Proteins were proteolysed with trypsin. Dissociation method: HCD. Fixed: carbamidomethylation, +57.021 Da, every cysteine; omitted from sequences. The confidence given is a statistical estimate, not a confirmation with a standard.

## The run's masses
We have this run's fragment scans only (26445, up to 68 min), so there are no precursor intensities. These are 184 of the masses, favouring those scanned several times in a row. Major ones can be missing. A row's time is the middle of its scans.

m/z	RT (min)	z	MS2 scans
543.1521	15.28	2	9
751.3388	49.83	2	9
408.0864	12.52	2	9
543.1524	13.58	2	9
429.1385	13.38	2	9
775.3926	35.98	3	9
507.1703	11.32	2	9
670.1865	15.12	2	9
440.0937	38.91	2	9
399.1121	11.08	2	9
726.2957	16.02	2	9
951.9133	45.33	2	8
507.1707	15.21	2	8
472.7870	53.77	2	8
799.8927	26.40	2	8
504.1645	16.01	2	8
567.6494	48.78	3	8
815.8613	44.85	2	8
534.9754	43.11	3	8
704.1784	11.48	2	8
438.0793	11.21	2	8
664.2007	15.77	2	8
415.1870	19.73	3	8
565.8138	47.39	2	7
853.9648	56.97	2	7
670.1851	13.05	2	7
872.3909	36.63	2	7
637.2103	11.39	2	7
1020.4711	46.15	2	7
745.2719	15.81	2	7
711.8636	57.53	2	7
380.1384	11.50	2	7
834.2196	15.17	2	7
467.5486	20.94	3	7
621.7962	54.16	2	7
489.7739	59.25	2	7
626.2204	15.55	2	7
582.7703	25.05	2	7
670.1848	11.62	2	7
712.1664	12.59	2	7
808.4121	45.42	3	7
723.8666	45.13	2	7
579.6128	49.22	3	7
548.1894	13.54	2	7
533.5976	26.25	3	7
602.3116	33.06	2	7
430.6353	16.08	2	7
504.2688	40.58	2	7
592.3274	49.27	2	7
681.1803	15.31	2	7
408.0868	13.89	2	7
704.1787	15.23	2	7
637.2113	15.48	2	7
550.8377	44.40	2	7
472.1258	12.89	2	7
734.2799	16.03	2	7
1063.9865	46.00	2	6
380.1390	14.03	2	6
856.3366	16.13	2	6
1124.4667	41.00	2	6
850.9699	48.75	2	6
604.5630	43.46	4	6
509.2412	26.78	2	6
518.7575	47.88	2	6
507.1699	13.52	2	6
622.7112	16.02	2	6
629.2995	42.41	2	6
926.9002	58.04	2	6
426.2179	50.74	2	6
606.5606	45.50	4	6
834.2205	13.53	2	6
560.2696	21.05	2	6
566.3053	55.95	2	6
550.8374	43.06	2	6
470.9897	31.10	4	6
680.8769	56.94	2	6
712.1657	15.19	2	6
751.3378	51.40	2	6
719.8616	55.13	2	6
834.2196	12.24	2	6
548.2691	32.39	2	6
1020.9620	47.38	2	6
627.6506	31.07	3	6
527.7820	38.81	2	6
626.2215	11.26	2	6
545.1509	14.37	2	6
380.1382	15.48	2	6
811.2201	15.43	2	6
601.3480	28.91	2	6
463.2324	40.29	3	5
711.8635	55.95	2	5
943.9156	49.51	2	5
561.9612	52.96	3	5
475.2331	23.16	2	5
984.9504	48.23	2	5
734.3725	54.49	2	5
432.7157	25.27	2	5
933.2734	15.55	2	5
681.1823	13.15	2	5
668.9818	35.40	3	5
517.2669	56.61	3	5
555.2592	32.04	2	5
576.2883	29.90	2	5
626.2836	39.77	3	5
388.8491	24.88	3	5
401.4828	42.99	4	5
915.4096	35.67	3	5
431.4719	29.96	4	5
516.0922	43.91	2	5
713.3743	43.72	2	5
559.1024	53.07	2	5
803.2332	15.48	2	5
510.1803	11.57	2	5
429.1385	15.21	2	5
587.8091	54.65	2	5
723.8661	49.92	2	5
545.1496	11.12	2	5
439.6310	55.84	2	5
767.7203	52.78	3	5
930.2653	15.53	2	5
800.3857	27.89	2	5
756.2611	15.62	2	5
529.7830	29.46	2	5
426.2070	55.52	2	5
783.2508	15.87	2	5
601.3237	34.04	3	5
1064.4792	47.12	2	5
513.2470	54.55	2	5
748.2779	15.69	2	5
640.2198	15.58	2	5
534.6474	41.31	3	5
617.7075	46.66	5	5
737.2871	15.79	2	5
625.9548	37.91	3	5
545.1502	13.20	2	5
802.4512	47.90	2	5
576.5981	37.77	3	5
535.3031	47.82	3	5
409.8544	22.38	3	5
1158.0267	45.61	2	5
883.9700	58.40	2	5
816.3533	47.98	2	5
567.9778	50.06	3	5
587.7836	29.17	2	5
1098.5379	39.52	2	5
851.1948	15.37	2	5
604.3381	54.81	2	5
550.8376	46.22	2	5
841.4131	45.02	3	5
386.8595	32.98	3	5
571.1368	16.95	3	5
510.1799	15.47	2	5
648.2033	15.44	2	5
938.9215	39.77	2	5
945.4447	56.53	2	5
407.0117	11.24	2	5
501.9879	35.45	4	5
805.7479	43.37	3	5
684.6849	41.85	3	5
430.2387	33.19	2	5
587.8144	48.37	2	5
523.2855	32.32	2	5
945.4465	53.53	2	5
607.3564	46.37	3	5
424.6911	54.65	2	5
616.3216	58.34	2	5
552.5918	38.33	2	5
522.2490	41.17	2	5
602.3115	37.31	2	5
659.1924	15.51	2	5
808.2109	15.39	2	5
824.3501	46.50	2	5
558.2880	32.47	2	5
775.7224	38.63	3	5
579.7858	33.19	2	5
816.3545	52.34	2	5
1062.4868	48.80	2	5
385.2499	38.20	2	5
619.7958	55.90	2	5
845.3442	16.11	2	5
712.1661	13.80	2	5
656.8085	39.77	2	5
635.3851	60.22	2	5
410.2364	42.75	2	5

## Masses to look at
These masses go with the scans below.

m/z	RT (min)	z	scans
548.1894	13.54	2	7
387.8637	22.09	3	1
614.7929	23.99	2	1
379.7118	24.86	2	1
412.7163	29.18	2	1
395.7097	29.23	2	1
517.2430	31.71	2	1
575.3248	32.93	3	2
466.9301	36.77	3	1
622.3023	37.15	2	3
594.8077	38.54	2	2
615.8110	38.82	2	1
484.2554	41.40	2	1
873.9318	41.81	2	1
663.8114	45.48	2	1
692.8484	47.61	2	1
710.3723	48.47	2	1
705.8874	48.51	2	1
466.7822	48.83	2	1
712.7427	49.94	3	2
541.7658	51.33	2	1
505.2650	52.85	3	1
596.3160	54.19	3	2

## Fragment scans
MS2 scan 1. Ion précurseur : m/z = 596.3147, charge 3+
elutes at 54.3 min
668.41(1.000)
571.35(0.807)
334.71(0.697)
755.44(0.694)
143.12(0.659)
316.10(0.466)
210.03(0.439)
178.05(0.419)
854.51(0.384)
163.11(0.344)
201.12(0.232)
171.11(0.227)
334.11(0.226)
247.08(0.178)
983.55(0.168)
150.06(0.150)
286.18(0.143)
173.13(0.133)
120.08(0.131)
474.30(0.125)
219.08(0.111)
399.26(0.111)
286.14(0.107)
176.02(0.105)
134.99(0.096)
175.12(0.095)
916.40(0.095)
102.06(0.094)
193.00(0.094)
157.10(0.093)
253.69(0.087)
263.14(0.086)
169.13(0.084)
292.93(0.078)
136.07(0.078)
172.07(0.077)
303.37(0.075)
Leading candidate: GLDSFGNLEVSPPVTVR, almost certain
Identified fragments: {"immonium E": 102.06, "immonium F": 120.08, "a2+": 143.12, "b2+": 171.11, "GN internal": 172.07, "VT-CO internal": 173.13, "y1+": 175.12, "VT internal": 201.12, "b3+": 286.14, "y5++": 286.18, "y6++": 334.71, "y5+": 571.35, "y6+": 668.41, "y7+": 755.44, "y8+": 854.51, "b9-NH3+": 916.40, "y9+": 983.55}

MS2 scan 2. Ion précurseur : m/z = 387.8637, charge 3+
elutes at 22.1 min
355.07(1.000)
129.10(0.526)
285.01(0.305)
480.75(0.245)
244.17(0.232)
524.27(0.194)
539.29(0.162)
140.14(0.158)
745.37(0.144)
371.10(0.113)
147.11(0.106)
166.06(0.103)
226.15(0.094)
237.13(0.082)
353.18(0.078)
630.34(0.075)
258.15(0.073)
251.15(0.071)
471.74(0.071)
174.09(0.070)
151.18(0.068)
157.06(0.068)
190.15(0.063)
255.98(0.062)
Leading candidate: NSSKDEEKPK, almost certain
Identified fragments: {"y1-H2O+": 129.10, "y1+": 147.11, "a2+": 174.09, "y2-H2O+": 226.15, "y2+": 244.17, "y4++": 251.15, "y8-H2O++": 471.74, "y8++": 480.75, "y9++": 524.27, "y5+": 630.34, "y6+": 745.37}

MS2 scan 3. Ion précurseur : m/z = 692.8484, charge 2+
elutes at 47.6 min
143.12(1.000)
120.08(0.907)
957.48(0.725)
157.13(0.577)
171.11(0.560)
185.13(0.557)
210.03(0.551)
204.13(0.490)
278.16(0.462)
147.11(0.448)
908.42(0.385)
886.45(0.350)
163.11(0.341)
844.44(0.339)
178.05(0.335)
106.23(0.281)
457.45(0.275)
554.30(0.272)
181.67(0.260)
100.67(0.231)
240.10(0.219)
Leading candidate: AVEQAFNAYIMK, almost certain
Identified fragments: {"immonium F": 120.08, "a2+": 143.12, "y1+": 147.11, "b2+": 171.11, "y2+": 278.16, "y4+": 554.30, "y7+": 886.45, "y8+": 957.48}

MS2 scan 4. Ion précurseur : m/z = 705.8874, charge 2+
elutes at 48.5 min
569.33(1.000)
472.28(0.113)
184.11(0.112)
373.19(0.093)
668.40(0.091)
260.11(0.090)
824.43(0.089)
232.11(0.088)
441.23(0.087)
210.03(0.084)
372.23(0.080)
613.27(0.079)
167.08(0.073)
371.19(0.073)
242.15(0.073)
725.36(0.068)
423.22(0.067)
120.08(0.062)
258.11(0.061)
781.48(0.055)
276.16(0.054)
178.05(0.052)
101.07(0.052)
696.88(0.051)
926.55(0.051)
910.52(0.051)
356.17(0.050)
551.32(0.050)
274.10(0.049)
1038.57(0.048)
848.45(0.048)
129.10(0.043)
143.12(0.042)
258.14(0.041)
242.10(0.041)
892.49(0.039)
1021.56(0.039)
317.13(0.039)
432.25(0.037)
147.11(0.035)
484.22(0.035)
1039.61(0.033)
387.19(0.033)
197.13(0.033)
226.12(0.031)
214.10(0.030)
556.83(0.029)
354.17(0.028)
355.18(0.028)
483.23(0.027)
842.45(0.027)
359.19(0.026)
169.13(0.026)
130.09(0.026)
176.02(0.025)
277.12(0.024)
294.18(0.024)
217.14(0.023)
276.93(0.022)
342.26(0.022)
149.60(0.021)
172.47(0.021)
Leading candidate: QMLQELVPPVEK, almost certain
Identified fragments: {"a1+": 101.07, "y1-H2O+": 129.10, "y1-NH3+": 130.09, "y1+": 147.11, "VP-CO internal": 169.13, "VP internal": 197.13, "a2+": 232.11, "b2-H2O+": 242.10, "LQ internal": 242.15, "QE internal": 258.11, "y2-H2O+": 258.14, "b2+": 260.11, "y2+": 276.16, "VPP internal": 294.18, "b3-H2O+": 355.18, "b3-NH3+": 356.17, "LQE internal": 371.19, "b3+": 373.19, "PPVE internal": 423.22, "y4+": 472.28, "b4-H2O+": 483.23, "b4-NH3+": 484.22, "y5-H2O+": 551.32, "y5+": 569.33, "b5-NH3+": 613.27, "y6+": 668.40, "prec-H2O++": 696.88, "b6-H2O+": 725.36, "y7+": 781.48, "b7-H2O+": 824.43, "b7+": 842.45, "y8+": 910.52, "y9-NH3+": 1021.56, "y9+": 1038.57}

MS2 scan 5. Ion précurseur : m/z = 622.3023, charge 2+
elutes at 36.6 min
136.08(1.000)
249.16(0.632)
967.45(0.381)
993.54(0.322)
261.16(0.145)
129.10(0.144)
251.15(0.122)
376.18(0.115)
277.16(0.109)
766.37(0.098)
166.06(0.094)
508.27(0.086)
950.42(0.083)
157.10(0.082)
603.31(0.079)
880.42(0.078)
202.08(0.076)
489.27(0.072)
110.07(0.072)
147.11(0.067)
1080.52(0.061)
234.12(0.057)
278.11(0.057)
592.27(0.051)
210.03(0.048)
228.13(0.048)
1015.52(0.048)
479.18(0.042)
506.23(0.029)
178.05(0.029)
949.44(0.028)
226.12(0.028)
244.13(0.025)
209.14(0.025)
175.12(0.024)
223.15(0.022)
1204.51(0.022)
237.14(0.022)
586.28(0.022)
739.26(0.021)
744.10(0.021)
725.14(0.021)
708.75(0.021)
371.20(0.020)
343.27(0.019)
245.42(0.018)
Leading candidate: YLSNYNLN[Deamidated]NK, almost certain
Identified fragments: {"y1-H2O+": 129.10, "immonium Y": 136.08, "y1+": 147.11, "SN internal": 202.08, "NL internal": 228.13, "y2-NH3+": 244.13, "a2+": 249.16, "y2+": 261.16, "b2+": 277.16, "NY internal": 278.11, "y3+": 376.18, "SNYN internal": 479.18, "y4+": 489.27, "y5-NH3+": 586.28, "y5+": 603.31, "y6+": 766.37, "y7+": 880.42, "y8-H2O+": 949.44, "y8-NH3+": 950.42, "y8+": 967.45, "y9+": 1080.52}

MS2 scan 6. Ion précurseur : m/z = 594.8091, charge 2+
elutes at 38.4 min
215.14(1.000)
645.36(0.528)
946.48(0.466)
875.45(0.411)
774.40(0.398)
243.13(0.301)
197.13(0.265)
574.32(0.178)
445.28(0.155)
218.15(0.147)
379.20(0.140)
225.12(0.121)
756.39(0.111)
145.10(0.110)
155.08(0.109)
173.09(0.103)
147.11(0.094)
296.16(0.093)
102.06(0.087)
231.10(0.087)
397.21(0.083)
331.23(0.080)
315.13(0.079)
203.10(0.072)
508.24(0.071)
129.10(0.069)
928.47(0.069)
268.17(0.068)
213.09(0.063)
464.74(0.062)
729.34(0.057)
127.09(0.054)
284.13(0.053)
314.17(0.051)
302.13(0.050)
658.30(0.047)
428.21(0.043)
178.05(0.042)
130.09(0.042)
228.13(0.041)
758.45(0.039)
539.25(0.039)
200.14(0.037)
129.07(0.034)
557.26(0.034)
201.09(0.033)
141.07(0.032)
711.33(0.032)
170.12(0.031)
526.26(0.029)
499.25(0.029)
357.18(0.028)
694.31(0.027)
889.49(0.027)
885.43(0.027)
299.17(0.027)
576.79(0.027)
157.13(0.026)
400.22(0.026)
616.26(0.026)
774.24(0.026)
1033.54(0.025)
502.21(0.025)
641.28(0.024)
Leading candidate: ELATEAENLAK, almost certain
Identified fragments: {"a1+": 102.06, "y1-H2O+": 129.10, "y1-NH3+": 130.09, "AT-CO internal": 145.10, "y1+": 147.11, "AT-H2O internal": 155.08, "AT internal": 173.09, "y2-H2O+": 200.14, "EA internal": 201.09, "TE-CO internal": 203.10, "TE-H2O internal": 213.09, "a2+": 215.14, "y2+": 218.15, "b2-H2O+": 225.12, "NL internal": 228.13, "TE internal": 231.10, "b2+": 243.13, "ATE-H2O internal": 284.13, "b3-H2O+": 296.16, "NLA internal": 299.17, "ATE internal": 302.13, "b3+": 314.17, "AEN internal": 315.13, "y3+": 331.23, "ENL internal": 357.18, "b4-H2O+": 397.21, "AENL internal": 428.21, "y4+": 445.28, "y9-H2O++": 464.74, "y5+": 574.32, "y6+": 645.36, "y7-H2O+": 756.39, "y7+": 774.40, "y8+": 875.45, "y9-H2O+": 928.47, "y9+": 946.48}

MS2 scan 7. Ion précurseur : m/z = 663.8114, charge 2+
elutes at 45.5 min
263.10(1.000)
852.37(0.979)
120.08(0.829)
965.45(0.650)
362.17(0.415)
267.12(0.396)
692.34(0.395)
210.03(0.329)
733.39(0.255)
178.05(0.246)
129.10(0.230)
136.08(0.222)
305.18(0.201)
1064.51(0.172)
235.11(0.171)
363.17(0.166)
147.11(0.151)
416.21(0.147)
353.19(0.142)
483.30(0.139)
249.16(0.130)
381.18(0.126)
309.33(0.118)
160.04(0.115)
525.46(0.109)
Leading candidate: FDVLCCVQGTK, almost certain
Identified fragments: {"immonium F": 120.08, "y1-H2O+": 129.10, "y1+": 147.11, "a2+": 235.11, "b2+": 263.10, "y3+": 305.18, "b3+": 362.17, "y4-NH3+": 416.21, "y6+": 692.34, "y7+": 852.37, "y8+": 965.45, "y9+": 1064.51}

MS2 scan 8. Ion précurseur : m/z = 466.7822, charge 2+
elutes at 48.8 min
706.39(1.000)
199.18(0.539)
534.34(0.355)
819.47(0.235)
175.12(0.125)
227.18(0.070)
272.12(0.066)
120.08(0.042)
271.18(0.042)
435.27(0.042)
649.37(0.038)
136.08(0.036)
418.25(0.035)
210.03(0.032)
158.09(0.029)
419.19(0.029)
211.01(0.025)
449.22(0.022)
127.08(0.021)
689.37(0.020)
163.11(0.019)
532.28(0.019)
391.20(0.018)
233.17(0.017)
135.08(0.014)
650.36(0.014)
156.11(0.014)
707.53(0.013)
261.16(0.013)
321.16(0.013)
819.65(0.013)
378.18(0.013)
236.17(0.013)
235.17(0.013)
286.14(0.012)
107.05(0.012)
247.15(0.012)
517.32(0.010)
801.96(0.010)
Leading candidate: IIGDVFIR, almost certain
Identified fragments: {"immonium F": 120.08, "y1-NH3+": 158.09, "y1+": 175.12, "a2+": 199.18, "b2+": 227.18, "FI-CO internal": 233.17, "VF internal": 247.15, "FI internal": 261.16, "y2-NH3+": 271.18, "GDV internal": 272.12, "IGD internal": 286.14, "y3-NH3+": 418.25, "GDVF internal": 419.19, "y3+": 435.27, "y4-NH3+": 517.32, "y4+": 534.34, "y5+": 649.37, "y6-NH3+": 689.37, "y6+": 706.39, "y7+": 819.47}

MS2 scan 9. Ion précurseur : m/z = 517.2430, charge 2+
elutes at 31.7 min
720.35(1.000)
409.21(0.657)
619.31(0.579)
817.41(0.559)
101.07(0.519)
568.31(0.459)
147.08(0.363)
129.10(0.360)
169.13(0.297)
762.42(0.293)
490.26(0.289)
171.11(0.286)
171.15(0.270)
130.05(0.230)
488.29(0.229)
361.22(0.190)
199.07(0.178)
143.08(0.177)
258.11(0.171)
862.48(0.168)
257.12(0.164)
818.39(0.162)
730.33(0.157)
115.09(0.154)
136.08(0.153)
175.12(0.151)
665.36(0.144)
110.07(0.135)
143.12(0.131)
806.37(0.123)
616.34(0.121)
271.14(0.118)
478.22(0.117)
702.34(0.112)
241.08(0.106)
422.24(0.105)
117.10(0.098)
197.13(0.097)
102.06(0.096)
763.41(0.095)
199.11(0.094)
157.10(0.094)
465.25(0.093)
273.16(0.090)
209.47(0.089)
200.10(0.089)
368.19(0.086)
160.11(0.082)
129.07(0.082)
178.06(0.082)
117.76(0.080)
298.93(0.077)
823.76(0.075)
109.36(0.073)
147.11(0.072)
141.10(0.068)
Leading candidate: [Acetyl]-SSPTEESVR, almost certain
Identified fragments: {"a1+": 102.06, "b1+": 130.05, "y1+": 175.12, "b2-H2O+": 199.07, "y3+": 361.22, "y7++": 409.21, "y4+": 490.26, "y5+": 619.31, "y6-H2O+": 702.34, "y6+": 720.35, "y7+": 817.41}

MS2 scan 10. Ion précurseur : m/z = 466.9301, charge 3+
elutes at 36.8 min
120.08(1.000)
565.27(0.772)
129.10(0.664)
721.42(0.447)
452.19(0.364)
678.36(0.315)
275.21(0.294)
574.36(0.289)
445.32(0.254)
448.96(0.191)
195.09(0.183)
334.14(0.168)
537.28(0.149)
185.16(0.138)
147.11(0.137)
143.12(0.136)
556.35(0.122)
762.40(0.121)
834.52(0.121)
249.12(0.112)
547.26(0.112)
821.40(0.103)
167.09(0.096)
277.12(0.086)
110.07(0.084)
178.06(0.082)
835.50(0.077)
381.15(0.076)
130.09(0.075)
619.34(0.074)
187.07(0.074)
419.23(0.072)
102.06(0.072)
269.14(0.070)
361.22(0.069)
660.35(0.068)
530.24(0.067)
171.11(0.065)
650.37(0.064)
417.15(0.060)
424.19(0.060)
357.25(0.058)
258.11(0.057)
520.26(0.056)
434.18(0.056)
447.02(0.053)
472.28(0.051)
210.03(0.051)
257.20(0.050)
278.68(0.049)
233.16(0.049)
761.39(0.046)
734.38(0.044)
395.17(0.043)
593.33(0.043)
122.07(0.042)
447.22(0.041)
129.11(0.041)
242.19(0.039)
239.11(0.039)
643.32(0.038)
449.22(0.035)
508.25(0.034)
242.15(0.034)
Leading candidate: GHGEALLFEGIKK, almost certain
Identified fragments: {"immonium E": 102.06, "immonium H": 110.07, "immonium F": 120.08, "y1-H2O+": 129.10, "y1-NH3+": 130.09, "GI-CO internal": 143.12, "y1+": 147.11, "a2+": 167.09, "GI internal": 171.11, "GE internal": 187.07, "b2+": 195.09, "IK internal": 242.19, "FE-CO internal": 249.12, "y2-H2O+": 257.20, "GEA internal": 258.11, "y2+": 275.21, "FE internal": 277.12, "y5-H2O++": 278.68, "FEG internal": 334.14, "y6++": 361.22, "b4+": 381.15, "HGEA internal": 395.17, "a5+": 424.19, "b5-H2O+": 434.18, "y4+": 445.32, "LFEG internal": 447.22, "b5+": 452.19, "a6+": 537.28, "b6-H2O+": 547.26, "y5-H2O+": 556.35, "b6+": 565.27, "y5+": 574.36, "a7+": 650.37, "b7-H2O+": 660.35, "b7+": 678.36, "y6+": 721.42, "y7+": 834.52}

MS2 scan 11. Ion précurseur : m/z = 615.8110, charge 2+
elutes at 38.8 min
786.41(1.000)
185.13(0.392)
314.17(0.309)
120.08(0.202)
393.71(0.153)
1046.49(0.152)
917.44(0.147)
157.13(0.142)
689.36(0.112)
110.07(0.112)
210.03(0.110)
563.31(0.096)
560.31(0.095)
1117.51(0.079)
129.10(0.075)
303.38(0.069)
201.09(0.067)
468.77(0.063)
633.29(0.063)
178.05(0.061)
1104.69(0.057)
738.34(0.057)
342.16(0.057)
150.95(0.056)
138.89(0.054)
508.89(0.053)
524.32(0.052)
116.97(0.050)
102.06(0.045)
Leading candidate: LAEMPENTLGR, almost certain
Identified fragments: {"immonium E": 102.06, "a2+": 157.13, "b2+": 185.13, "AE internal": 201.09, "b3+": 314.17, "y7++": 393.71, "y5+": 560.31, "y6+": 689.36, "y7+": 786.41, "y8+": 917.44, "y9+": 1046.49, "y10+": 1117.51}

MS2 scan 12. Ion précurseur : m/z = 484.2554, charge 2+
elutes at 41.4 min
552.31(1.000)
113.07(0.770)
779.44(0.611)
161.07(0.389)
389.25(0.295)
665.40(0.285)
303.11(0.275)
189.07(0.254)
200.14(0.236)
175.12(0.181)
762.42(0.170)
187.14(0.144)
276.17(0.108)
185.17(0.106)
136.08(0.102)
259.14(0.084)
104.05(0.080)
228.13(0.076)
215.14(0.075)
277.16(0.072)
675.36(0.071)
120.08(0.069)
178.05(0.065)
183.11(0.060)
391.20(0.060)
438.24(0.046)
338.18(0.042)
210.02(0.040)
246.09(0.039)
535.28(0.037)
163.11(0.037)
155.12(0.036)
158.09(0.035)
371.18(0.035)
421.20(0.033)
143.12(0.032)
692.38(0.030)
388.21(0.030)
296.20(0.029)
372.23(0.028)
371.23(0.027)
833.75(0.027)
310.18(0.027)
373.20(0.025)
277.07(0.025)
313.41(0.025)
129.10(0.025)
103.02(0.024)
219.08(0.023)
Leading candidate: GMNIYLTR, almost certain
Identified fragments: {"immonium M": 104.05, "immonium Y": 136.08, "y1-NH3+": 158.09, "a2+": 161.07, "y1+": 175.12, "LT-CO internal": 187.14, "b2+": 189.07, "NI-CO internal": 200.14, "LT internal": 215.14, "NI internal": 228.13, "MN internal": 246.09, "y2-NH3+": 259.14, "y2+": 276.17, "IY internal": 277.16, "b3+": 303.11, "y3+": 389.25, "NIY internal": 391.20, "y4+": 552.31, "y5+": 665.40, "y6-NH3+": 762.42, "y6+": 779.44}

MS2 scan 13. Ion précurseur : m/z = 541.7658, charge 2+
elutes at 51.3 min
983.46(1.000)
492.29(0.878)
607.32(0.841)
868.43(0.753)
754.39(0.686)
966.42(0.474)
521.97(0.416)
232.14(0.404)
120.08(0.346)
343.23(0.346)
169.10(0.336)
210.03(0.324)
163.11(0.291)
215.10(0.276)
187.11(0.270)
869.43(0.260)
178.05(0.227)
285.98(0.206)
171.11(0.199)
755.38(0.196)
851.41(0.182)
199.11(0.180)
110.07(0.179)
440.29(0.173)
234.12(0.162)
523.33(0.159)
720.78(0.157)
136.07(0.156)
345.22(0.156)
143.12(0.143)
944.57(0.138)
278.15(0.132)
Leading candidate: VDNFDFLGR, almost certain
Identified fragments: {"immonium F": 120.08, "LG-CO internal": 143.12, "LG internal": 171.11, "a2+": 187.11, "b2+": 215.10, "y2+": 232.14, "y3+": 345.22, "y4+": 492.29, "y5+": 607.32, "y6+": 754.39, "b7+": 851.41, "y7+": 868.43, "y8-NH3+": 966.42, "y8+": 983.46}

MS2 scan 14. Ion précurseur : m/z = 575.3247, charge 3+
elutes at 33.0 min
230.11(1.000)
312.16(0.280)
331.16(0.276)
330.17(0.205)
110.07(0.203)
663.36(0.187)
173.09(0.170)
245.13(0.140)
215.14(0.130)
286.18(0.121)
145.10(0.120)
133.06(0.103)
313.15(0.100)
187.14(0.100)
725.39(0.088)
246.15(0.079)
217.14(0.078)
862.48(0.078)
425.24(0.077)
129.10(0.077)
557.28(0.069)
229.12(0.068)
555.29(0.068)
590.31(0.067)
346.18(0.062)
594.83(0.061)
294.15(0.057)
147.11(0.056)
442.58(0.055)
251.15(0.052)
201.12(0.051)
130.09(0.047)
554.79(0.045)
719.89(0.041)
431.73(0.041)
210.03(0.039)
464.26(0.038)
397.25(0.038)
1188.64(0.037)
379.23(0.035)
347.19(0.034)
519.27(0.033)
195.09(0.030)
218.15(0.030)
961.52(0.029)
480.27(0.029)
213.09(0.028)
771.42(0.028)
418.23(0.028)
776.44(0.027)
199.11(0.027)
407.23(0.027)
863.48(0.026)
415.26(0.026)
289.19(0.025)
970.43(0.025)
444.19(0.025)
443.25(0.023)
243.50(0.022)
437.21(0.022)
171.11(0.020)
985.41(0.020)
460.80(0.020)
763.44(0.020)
Leading candidate: TALIHGGLVHGLHEAAK, almost certain
Identified fragments: {"immonium H": 110.07, "y1-H2O+": 129.10, "y1-NH3+": 130.09, "y3++": 145.10, "y1+": 147.11, "b2+": 173.09, "y2-NH3+": 201.12, "y2+": 218.15, "b3+": 286.18, "y3+": 289.19, "y4+": 418.23, "y8++": 431.73, "GLHE internal": 437.21, "y5+": 555.29, "y12++": 594.83, "y13++": 663.36, "y14++": 719.89, "y7+": 725.39, "b8+": 763.44, "y15++": 776.44, "prec++": 862.48, "y9+": 961.52, "y12+": 1188.64}

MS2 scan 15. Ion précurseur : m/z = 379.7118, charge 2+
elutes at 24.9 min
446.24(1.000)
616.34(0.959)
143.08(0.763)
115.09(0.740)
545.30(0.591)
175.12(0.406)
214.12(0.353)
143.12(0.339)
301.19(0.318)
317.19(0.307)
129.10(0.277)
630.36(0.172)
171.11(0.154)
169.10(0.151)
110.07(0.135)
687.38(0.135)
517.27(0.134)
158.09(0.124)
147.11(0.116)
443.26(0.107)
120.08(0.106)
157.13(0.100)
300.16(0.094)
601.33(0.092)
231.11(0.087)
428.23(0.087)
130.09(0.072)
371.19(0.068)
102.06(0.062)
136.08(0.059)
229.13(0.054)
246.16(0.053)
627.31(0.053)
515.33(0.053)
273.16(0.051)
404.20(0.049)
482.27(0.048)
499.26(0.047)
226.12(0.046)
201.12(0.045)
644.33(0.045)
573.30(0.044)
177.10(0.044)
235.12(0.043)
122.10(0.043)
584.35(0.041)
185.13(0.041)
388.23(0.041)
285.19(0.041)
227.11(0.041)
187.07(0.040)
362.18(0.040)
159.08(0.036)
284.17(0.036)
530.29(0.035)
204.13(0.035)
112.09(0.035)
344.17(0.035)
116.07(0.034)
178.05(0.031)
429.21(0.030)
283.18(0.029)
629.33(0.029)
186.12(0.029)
Leading candidate: AAAVEAAR, almost certain
Identified fragments: {"immonium E": 102.06, "immonium R-NH3": 112.09, "a2+": 115.09, "b2+": 143.08, "AV-CO internal": 143.12, "y1-NH3+": 158.09, "AV internal": 171.11, "y1+": 175.12, "a3+": 186.12, "b3+": 214.12, "y2-NH3+": 229.13, "y2+": 246.16, "y5++": 273.16, "y6-NH3++": 300.16, "y3+": 317.19, "AAVE internal": 371.19, "y4-H2O+": 428.23, "y4-NH3+": 429.21, "y4+": 446.24, "y5+": 545.30, "y6+": 616.34, "y7+": 687.38}

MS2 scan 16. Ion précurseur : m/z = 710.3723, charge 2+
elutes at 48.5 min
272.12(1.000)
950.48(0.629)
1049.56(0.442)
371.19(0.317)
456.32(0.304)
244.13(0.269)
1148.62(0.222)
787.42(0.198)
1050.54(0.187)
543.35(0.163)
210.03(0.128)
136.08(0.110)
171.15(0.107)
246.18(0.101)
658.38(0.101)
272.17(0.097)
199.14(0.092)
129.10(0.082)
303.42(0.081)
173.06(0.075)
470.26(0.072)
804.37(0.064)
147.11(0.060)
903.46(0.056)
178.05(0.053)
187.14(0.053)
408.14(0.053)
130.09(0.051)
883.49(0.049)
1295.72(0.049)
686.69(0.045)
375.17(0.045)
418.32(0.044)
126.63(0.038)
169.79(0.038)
Leading candidate: DGVVVYEDSPLVK, almost certain
Identified fragments: {"y1-H2O+": 129.10, "y1-NH3+": 130.09, "immonium Y": 136.08, "y1+": 147.11, "VV-CO internal": 171.15, "b2+": 173.06, "VV internal": 199.14, "a3+": 244.13, "y2+": 246.18, "b3+": 272.12, "b4+": 371.19, "YED internal": 408.14, "y4+": 456.32, "b5+": 470.26, "y5+": 543.35, "y6+": 658.38, "y7+": 787.42, "y8+": 950.48, "y9+": 1049.56, "y10+": 1148.62}

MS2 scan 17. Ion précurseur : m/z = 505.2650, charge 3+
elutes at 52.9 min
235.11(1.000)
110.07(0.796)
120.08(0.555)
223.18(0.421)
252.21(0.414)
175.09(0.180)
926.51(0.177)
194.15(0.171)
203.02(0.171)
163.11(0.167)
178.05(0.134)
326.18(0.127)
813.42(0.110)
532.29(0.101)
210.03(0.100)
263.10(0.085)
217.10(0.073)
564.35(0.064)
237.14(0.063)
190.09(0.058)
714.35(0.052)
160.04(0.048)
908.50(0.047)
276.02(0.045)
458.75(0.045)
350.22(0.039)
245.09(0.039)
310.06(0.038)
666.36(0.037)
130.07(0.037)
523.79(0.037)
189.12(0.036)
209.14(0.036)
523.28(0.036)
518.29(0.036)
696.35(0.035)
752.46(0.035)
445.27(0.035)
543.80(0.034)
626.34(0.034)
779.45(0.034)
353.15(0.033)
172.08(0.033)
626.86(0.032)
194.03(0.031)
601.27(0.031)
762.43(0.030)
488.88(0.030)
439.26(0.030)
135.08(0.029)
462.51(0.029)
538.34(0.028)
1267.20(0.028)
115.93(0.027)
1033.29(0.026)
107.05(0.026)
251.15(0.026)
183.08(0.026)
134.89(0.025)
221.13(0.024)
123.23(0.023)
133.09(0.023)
Leading candidate: DFFTNHTLVLHVA, highly likely
Identified fragments: {"immonium H": 110.07, "immonium F": 120.08, "y2+": 189.12, "HV-CO internal": 209.14, "a2+": 235.11, "HV internal": 237.14, "b2-H2O+": 245.09, "b2+": 263.10, "y3+": 326.18, "VLH internal": 350.22, "y4+": 439.26, "y8++": 445.27, "y5+": 538.34, "y10-H2O++": 543.80, "y11++": 626.34, "y7+": 752.46}

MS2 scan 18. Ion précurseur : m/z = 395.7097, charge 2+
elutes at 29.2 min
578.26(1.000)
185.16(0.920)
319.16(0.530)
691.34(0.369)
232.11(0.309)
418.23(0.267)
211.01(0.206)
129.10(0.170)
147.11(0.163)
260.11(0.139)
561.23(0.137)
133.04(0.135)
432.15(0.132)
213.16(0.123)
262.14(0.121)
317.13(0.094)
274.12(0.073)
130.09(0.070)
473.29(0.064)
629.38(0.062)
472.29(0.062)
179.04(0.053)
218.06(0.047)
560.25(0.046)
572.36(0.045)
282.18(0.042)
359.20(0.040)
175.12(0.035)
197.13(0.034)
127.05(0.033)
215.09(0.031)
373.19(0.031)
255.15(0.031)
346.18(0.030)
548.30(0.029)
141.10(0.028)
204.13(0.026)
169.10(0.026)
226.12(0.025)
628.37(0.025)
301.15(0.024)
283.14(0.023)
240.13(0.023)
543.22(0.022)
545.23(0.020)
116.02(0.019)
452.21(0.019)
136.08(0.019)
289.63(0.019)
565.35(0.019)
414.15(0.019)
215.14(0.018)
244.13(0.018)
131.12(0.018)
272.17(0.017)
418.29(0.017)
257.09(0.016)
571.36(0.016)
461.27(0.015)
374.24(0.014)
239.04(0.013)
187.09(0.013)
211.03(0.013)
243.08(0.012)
Leading candidate: VICVGDK, almost certain
Identified fragments: {"y1-H2O+": 129.10, "y1-NH3+": 130.09, "immonium C(cam)": 133.04, "y1+": 147.11, "a2+": 185.16, "b2+": 213.16, "CV-CO internal": 232.11, "y2-H2O+": 244.13, "CV internal": 260.11, "y2+": 262.14, "IC internal": 274.12, "y5++": 289.63, "y3-H2O+": 301.15, "CVG internal": 317.13, "y3+": 319.16, "y6++": 346.18, "b3+": 373.19, "y4+": 418.23, "CVGD internal": 432.15, "y5-H2O+": 560.25, "y5-NH3+": 561.23, "y5+": 578.26, "y6+": 691.34}

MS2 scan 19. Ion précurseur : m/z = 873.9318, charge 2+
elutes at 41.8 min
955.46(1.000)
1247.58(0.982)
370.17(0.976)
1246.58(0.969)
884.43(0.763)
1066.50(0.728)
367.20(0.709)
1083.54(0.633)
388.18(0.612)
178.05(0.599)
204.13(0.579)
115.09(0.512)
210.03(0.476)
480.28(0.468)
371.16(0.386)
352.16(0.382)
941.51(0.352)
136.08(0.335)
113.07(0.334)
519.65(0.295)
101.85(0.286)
Leading candidate: ETRIYQASTSELYGK isolated at M+1, about even; alternatively ETRIYQ[Deamidated]ASTSELYGK, less likely
A deamidated peptide is hard to tell from a heavier isotope of the unmodified one.
Identified fragments (top candidate): {"immonium Y": 136.08, "y2+": 204.13, "y3+": 367.20, "b3-NH3+": 370.17, "QAST internal": 388.18, "y4+": 480.28, "y8+": 884.43, "y9+": 955.46, "y10-NH3+": 1066.50, "y10+": 1083.54, "y11+": 1246.58, "y11+ isotope": 1247.58}

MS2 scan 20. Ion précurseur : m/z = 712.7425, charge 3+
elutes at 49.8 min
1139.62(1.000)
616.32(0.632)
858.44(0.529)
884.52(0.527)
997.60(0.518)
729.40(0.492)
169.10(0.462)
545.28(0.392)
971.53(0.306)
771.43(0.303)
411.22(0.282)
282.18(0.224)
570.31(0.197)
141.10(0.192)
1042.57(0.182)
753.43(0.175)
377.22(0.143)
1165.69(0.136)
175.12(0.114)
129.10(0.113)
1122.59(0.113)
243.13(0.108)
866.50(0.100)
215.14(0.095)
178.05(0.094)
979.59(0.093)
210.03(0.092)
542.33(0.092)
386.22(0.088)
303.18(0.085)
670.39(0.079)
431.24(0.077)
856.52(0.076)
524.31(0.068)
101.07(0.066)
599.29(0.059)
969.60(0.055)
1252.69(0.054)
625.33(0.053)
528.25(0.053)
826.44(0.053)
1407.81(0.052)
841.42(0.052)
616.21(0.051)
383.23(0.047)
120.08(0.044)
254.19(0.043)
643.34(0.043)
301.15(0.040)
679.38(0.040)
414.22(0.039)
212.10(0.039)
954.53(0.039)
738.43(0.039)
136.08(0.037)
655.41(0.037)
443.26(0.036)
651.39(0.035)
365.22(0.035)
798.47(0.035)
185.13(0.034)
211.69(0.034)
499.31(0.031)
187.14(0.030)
Leading candidate: KISNVQTIIPALELANQQR, almost certain
Identified fragments: {"immonium Q": 101.07, "PA-CO internal": 141.10, "PA internal": 169.10, "y1+": 175.12, "AL internal": 185.13, "TI-CO internal": 187.14, "TI internal": 215.14, "LE internal": 243.13, "IPA internal": 282.18, "SNV internal": 301.15, "y2+": 303.18, "b7-H2O++": 377.22, "b7++": 386.22, "PALE internal": 411.22, "y3+": 431.24, "b4+": 443.26, "b9++": 499.31, "PALEL internal": 524.31, "y4-NH3+": 528.25, "b5+": 542.33, "y4+": 545.28, "y10++": 570.31, "y5-NH3+": 599.29, "y5+": 616.32, "b6+": 670.39, "y6+": 729.40, "b7-H2O+": 753.43, "b7+": 771.43, "y7-NH3+": 841.42, "y7+": 858.44, "b8-H2O+": 866.50, "b8+": 884.52, "a9+": 969.60, "y8+": 971.53, "b9-H2O+": 979.59, "b9+": 997.60, "y9+": 1042.57, "y10-NH3+": 1122.59, "y10+": 1139.62, "b11+": 1165.69, "y11+": 1252.69, "b13+": 1407.81}

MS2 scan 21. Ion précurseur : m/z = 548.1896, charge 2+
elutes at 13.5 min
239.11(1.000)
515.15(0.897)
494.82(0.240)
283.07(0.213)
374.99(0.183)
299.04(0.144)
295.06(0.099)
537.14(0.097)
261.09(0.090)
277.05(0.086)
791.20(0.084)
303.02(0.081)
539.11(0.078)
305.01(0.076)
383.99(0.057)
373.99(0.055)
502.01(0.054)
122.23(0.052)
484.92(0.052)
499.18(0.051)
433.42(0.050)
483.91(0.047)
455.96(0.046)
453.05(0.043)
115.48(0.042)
Leading candidate: no reliable match

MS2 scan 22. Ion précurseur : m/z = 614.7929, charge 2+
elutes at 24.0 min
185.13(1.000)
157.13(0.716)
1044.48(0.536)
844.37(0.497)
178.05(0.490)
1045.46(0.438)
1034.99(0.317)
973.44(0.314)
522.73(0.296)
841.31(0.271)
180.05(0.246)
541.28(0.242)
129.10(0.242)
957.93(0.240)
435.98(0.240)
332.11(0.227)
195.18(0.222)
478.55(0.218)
Leading candidate: LAAESSEHEQK, highly likely
Identified fragments: {"y1-H2O+": 129.10, "a2+": 157.13, "b2+": 185.13, "y9++": 522.73, "y4+": 541.28, "y7+": 844.37, "y8+": 973.44, "y9+": 1044.48}

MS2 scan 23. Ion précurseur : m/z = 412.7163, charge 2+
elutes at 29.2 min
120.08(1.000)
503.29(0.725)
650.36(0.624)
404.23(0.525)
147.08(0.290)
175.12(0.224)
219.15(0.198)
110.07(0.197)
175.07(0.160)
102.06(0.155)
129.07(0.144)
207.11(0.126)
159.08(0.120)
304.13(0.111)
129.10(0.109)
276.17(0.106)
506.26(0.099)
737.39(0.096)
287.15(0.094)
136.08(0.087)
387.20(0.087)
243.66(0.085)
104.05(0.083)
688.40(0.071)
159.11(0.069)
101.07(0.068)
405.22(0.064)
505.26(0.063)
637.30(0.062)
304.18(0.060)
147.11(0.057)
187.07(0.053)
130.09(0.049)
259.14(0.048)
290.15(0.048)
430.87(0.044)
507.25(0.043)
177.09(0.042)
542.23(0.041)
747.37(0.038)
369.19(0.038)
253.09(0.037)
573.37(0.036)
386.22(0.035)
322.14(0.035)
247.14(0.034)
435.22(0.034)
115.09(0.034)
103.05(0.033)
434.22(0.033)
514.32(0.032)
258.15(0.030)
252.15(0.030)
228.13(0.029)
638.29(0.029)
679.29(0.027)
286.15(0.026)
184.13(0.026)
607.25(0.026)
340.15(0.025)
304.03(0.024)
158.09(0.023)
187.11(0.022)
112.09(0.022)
Leading candidate: SSFVQTR, almost certain
Identified fragments: {"immonium Q": 101.07, "immonium R-NH3": 112.09, "immonium F": 120.08, "a2+": 147.08, "y1-NH3+": 158.09, "b2+": 175.07, "y1+": 175.12, "FV-CO internal": 219.15, "VQ internal": 228.13, "FV internal": 247.14, "y4++": 252.15, "y2-NH3+": 259.14, "y2+": 276.17, "b3-H2O+": 304.13, "b3+": 322.14, "y3-H2O+": 386.22, "y3-NH3+": 387.20, "y3+": 404.23, "y4+": 503.29, "y5+": 650.36, "y6+": 737.39}

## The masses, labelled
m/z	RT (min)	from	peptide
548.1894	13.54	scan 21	no label
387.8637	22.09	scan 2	NSSKDEEKPK
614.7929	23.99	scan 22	LAAESSEHEQK
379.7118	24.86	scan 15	AAAVEAAR
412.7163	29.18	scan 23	SSFVQTR
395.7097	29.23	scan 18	VICVGDK
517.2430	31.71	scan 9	[Acetyl]-SSPTEESVR
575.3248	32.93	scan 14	TALIHGGLVHGLHEAAK
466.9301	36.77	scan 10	GHGEALLFEGIKK
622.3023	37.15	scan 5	YLSNYNLN[Deamidated]NK
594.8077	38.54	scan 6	ELATEAENLAK
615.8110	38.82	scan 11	LAEMPENTLGR
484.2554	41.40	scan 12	GMNIYLTR
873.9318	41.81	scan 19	ETRIYQASTSELYGK isolated at M+1 (uncertain)
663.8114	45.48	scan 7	FDVLCCVQGTK
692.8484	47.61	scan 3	AVEQAFNAYIMK
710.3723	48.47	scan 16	DGVVVYEDSPLVK
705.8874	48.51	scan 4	QMLQELVPPVEK
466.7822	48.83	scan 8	IIGDVFIR
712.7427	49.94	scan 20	KISNVQTIIPALELANQQR
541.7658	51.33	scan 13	VDNFDFLGR
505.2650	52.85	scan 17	DFFTNHTLVLHVA
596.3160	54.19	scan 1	GLDSFGNLEVSPPVTVR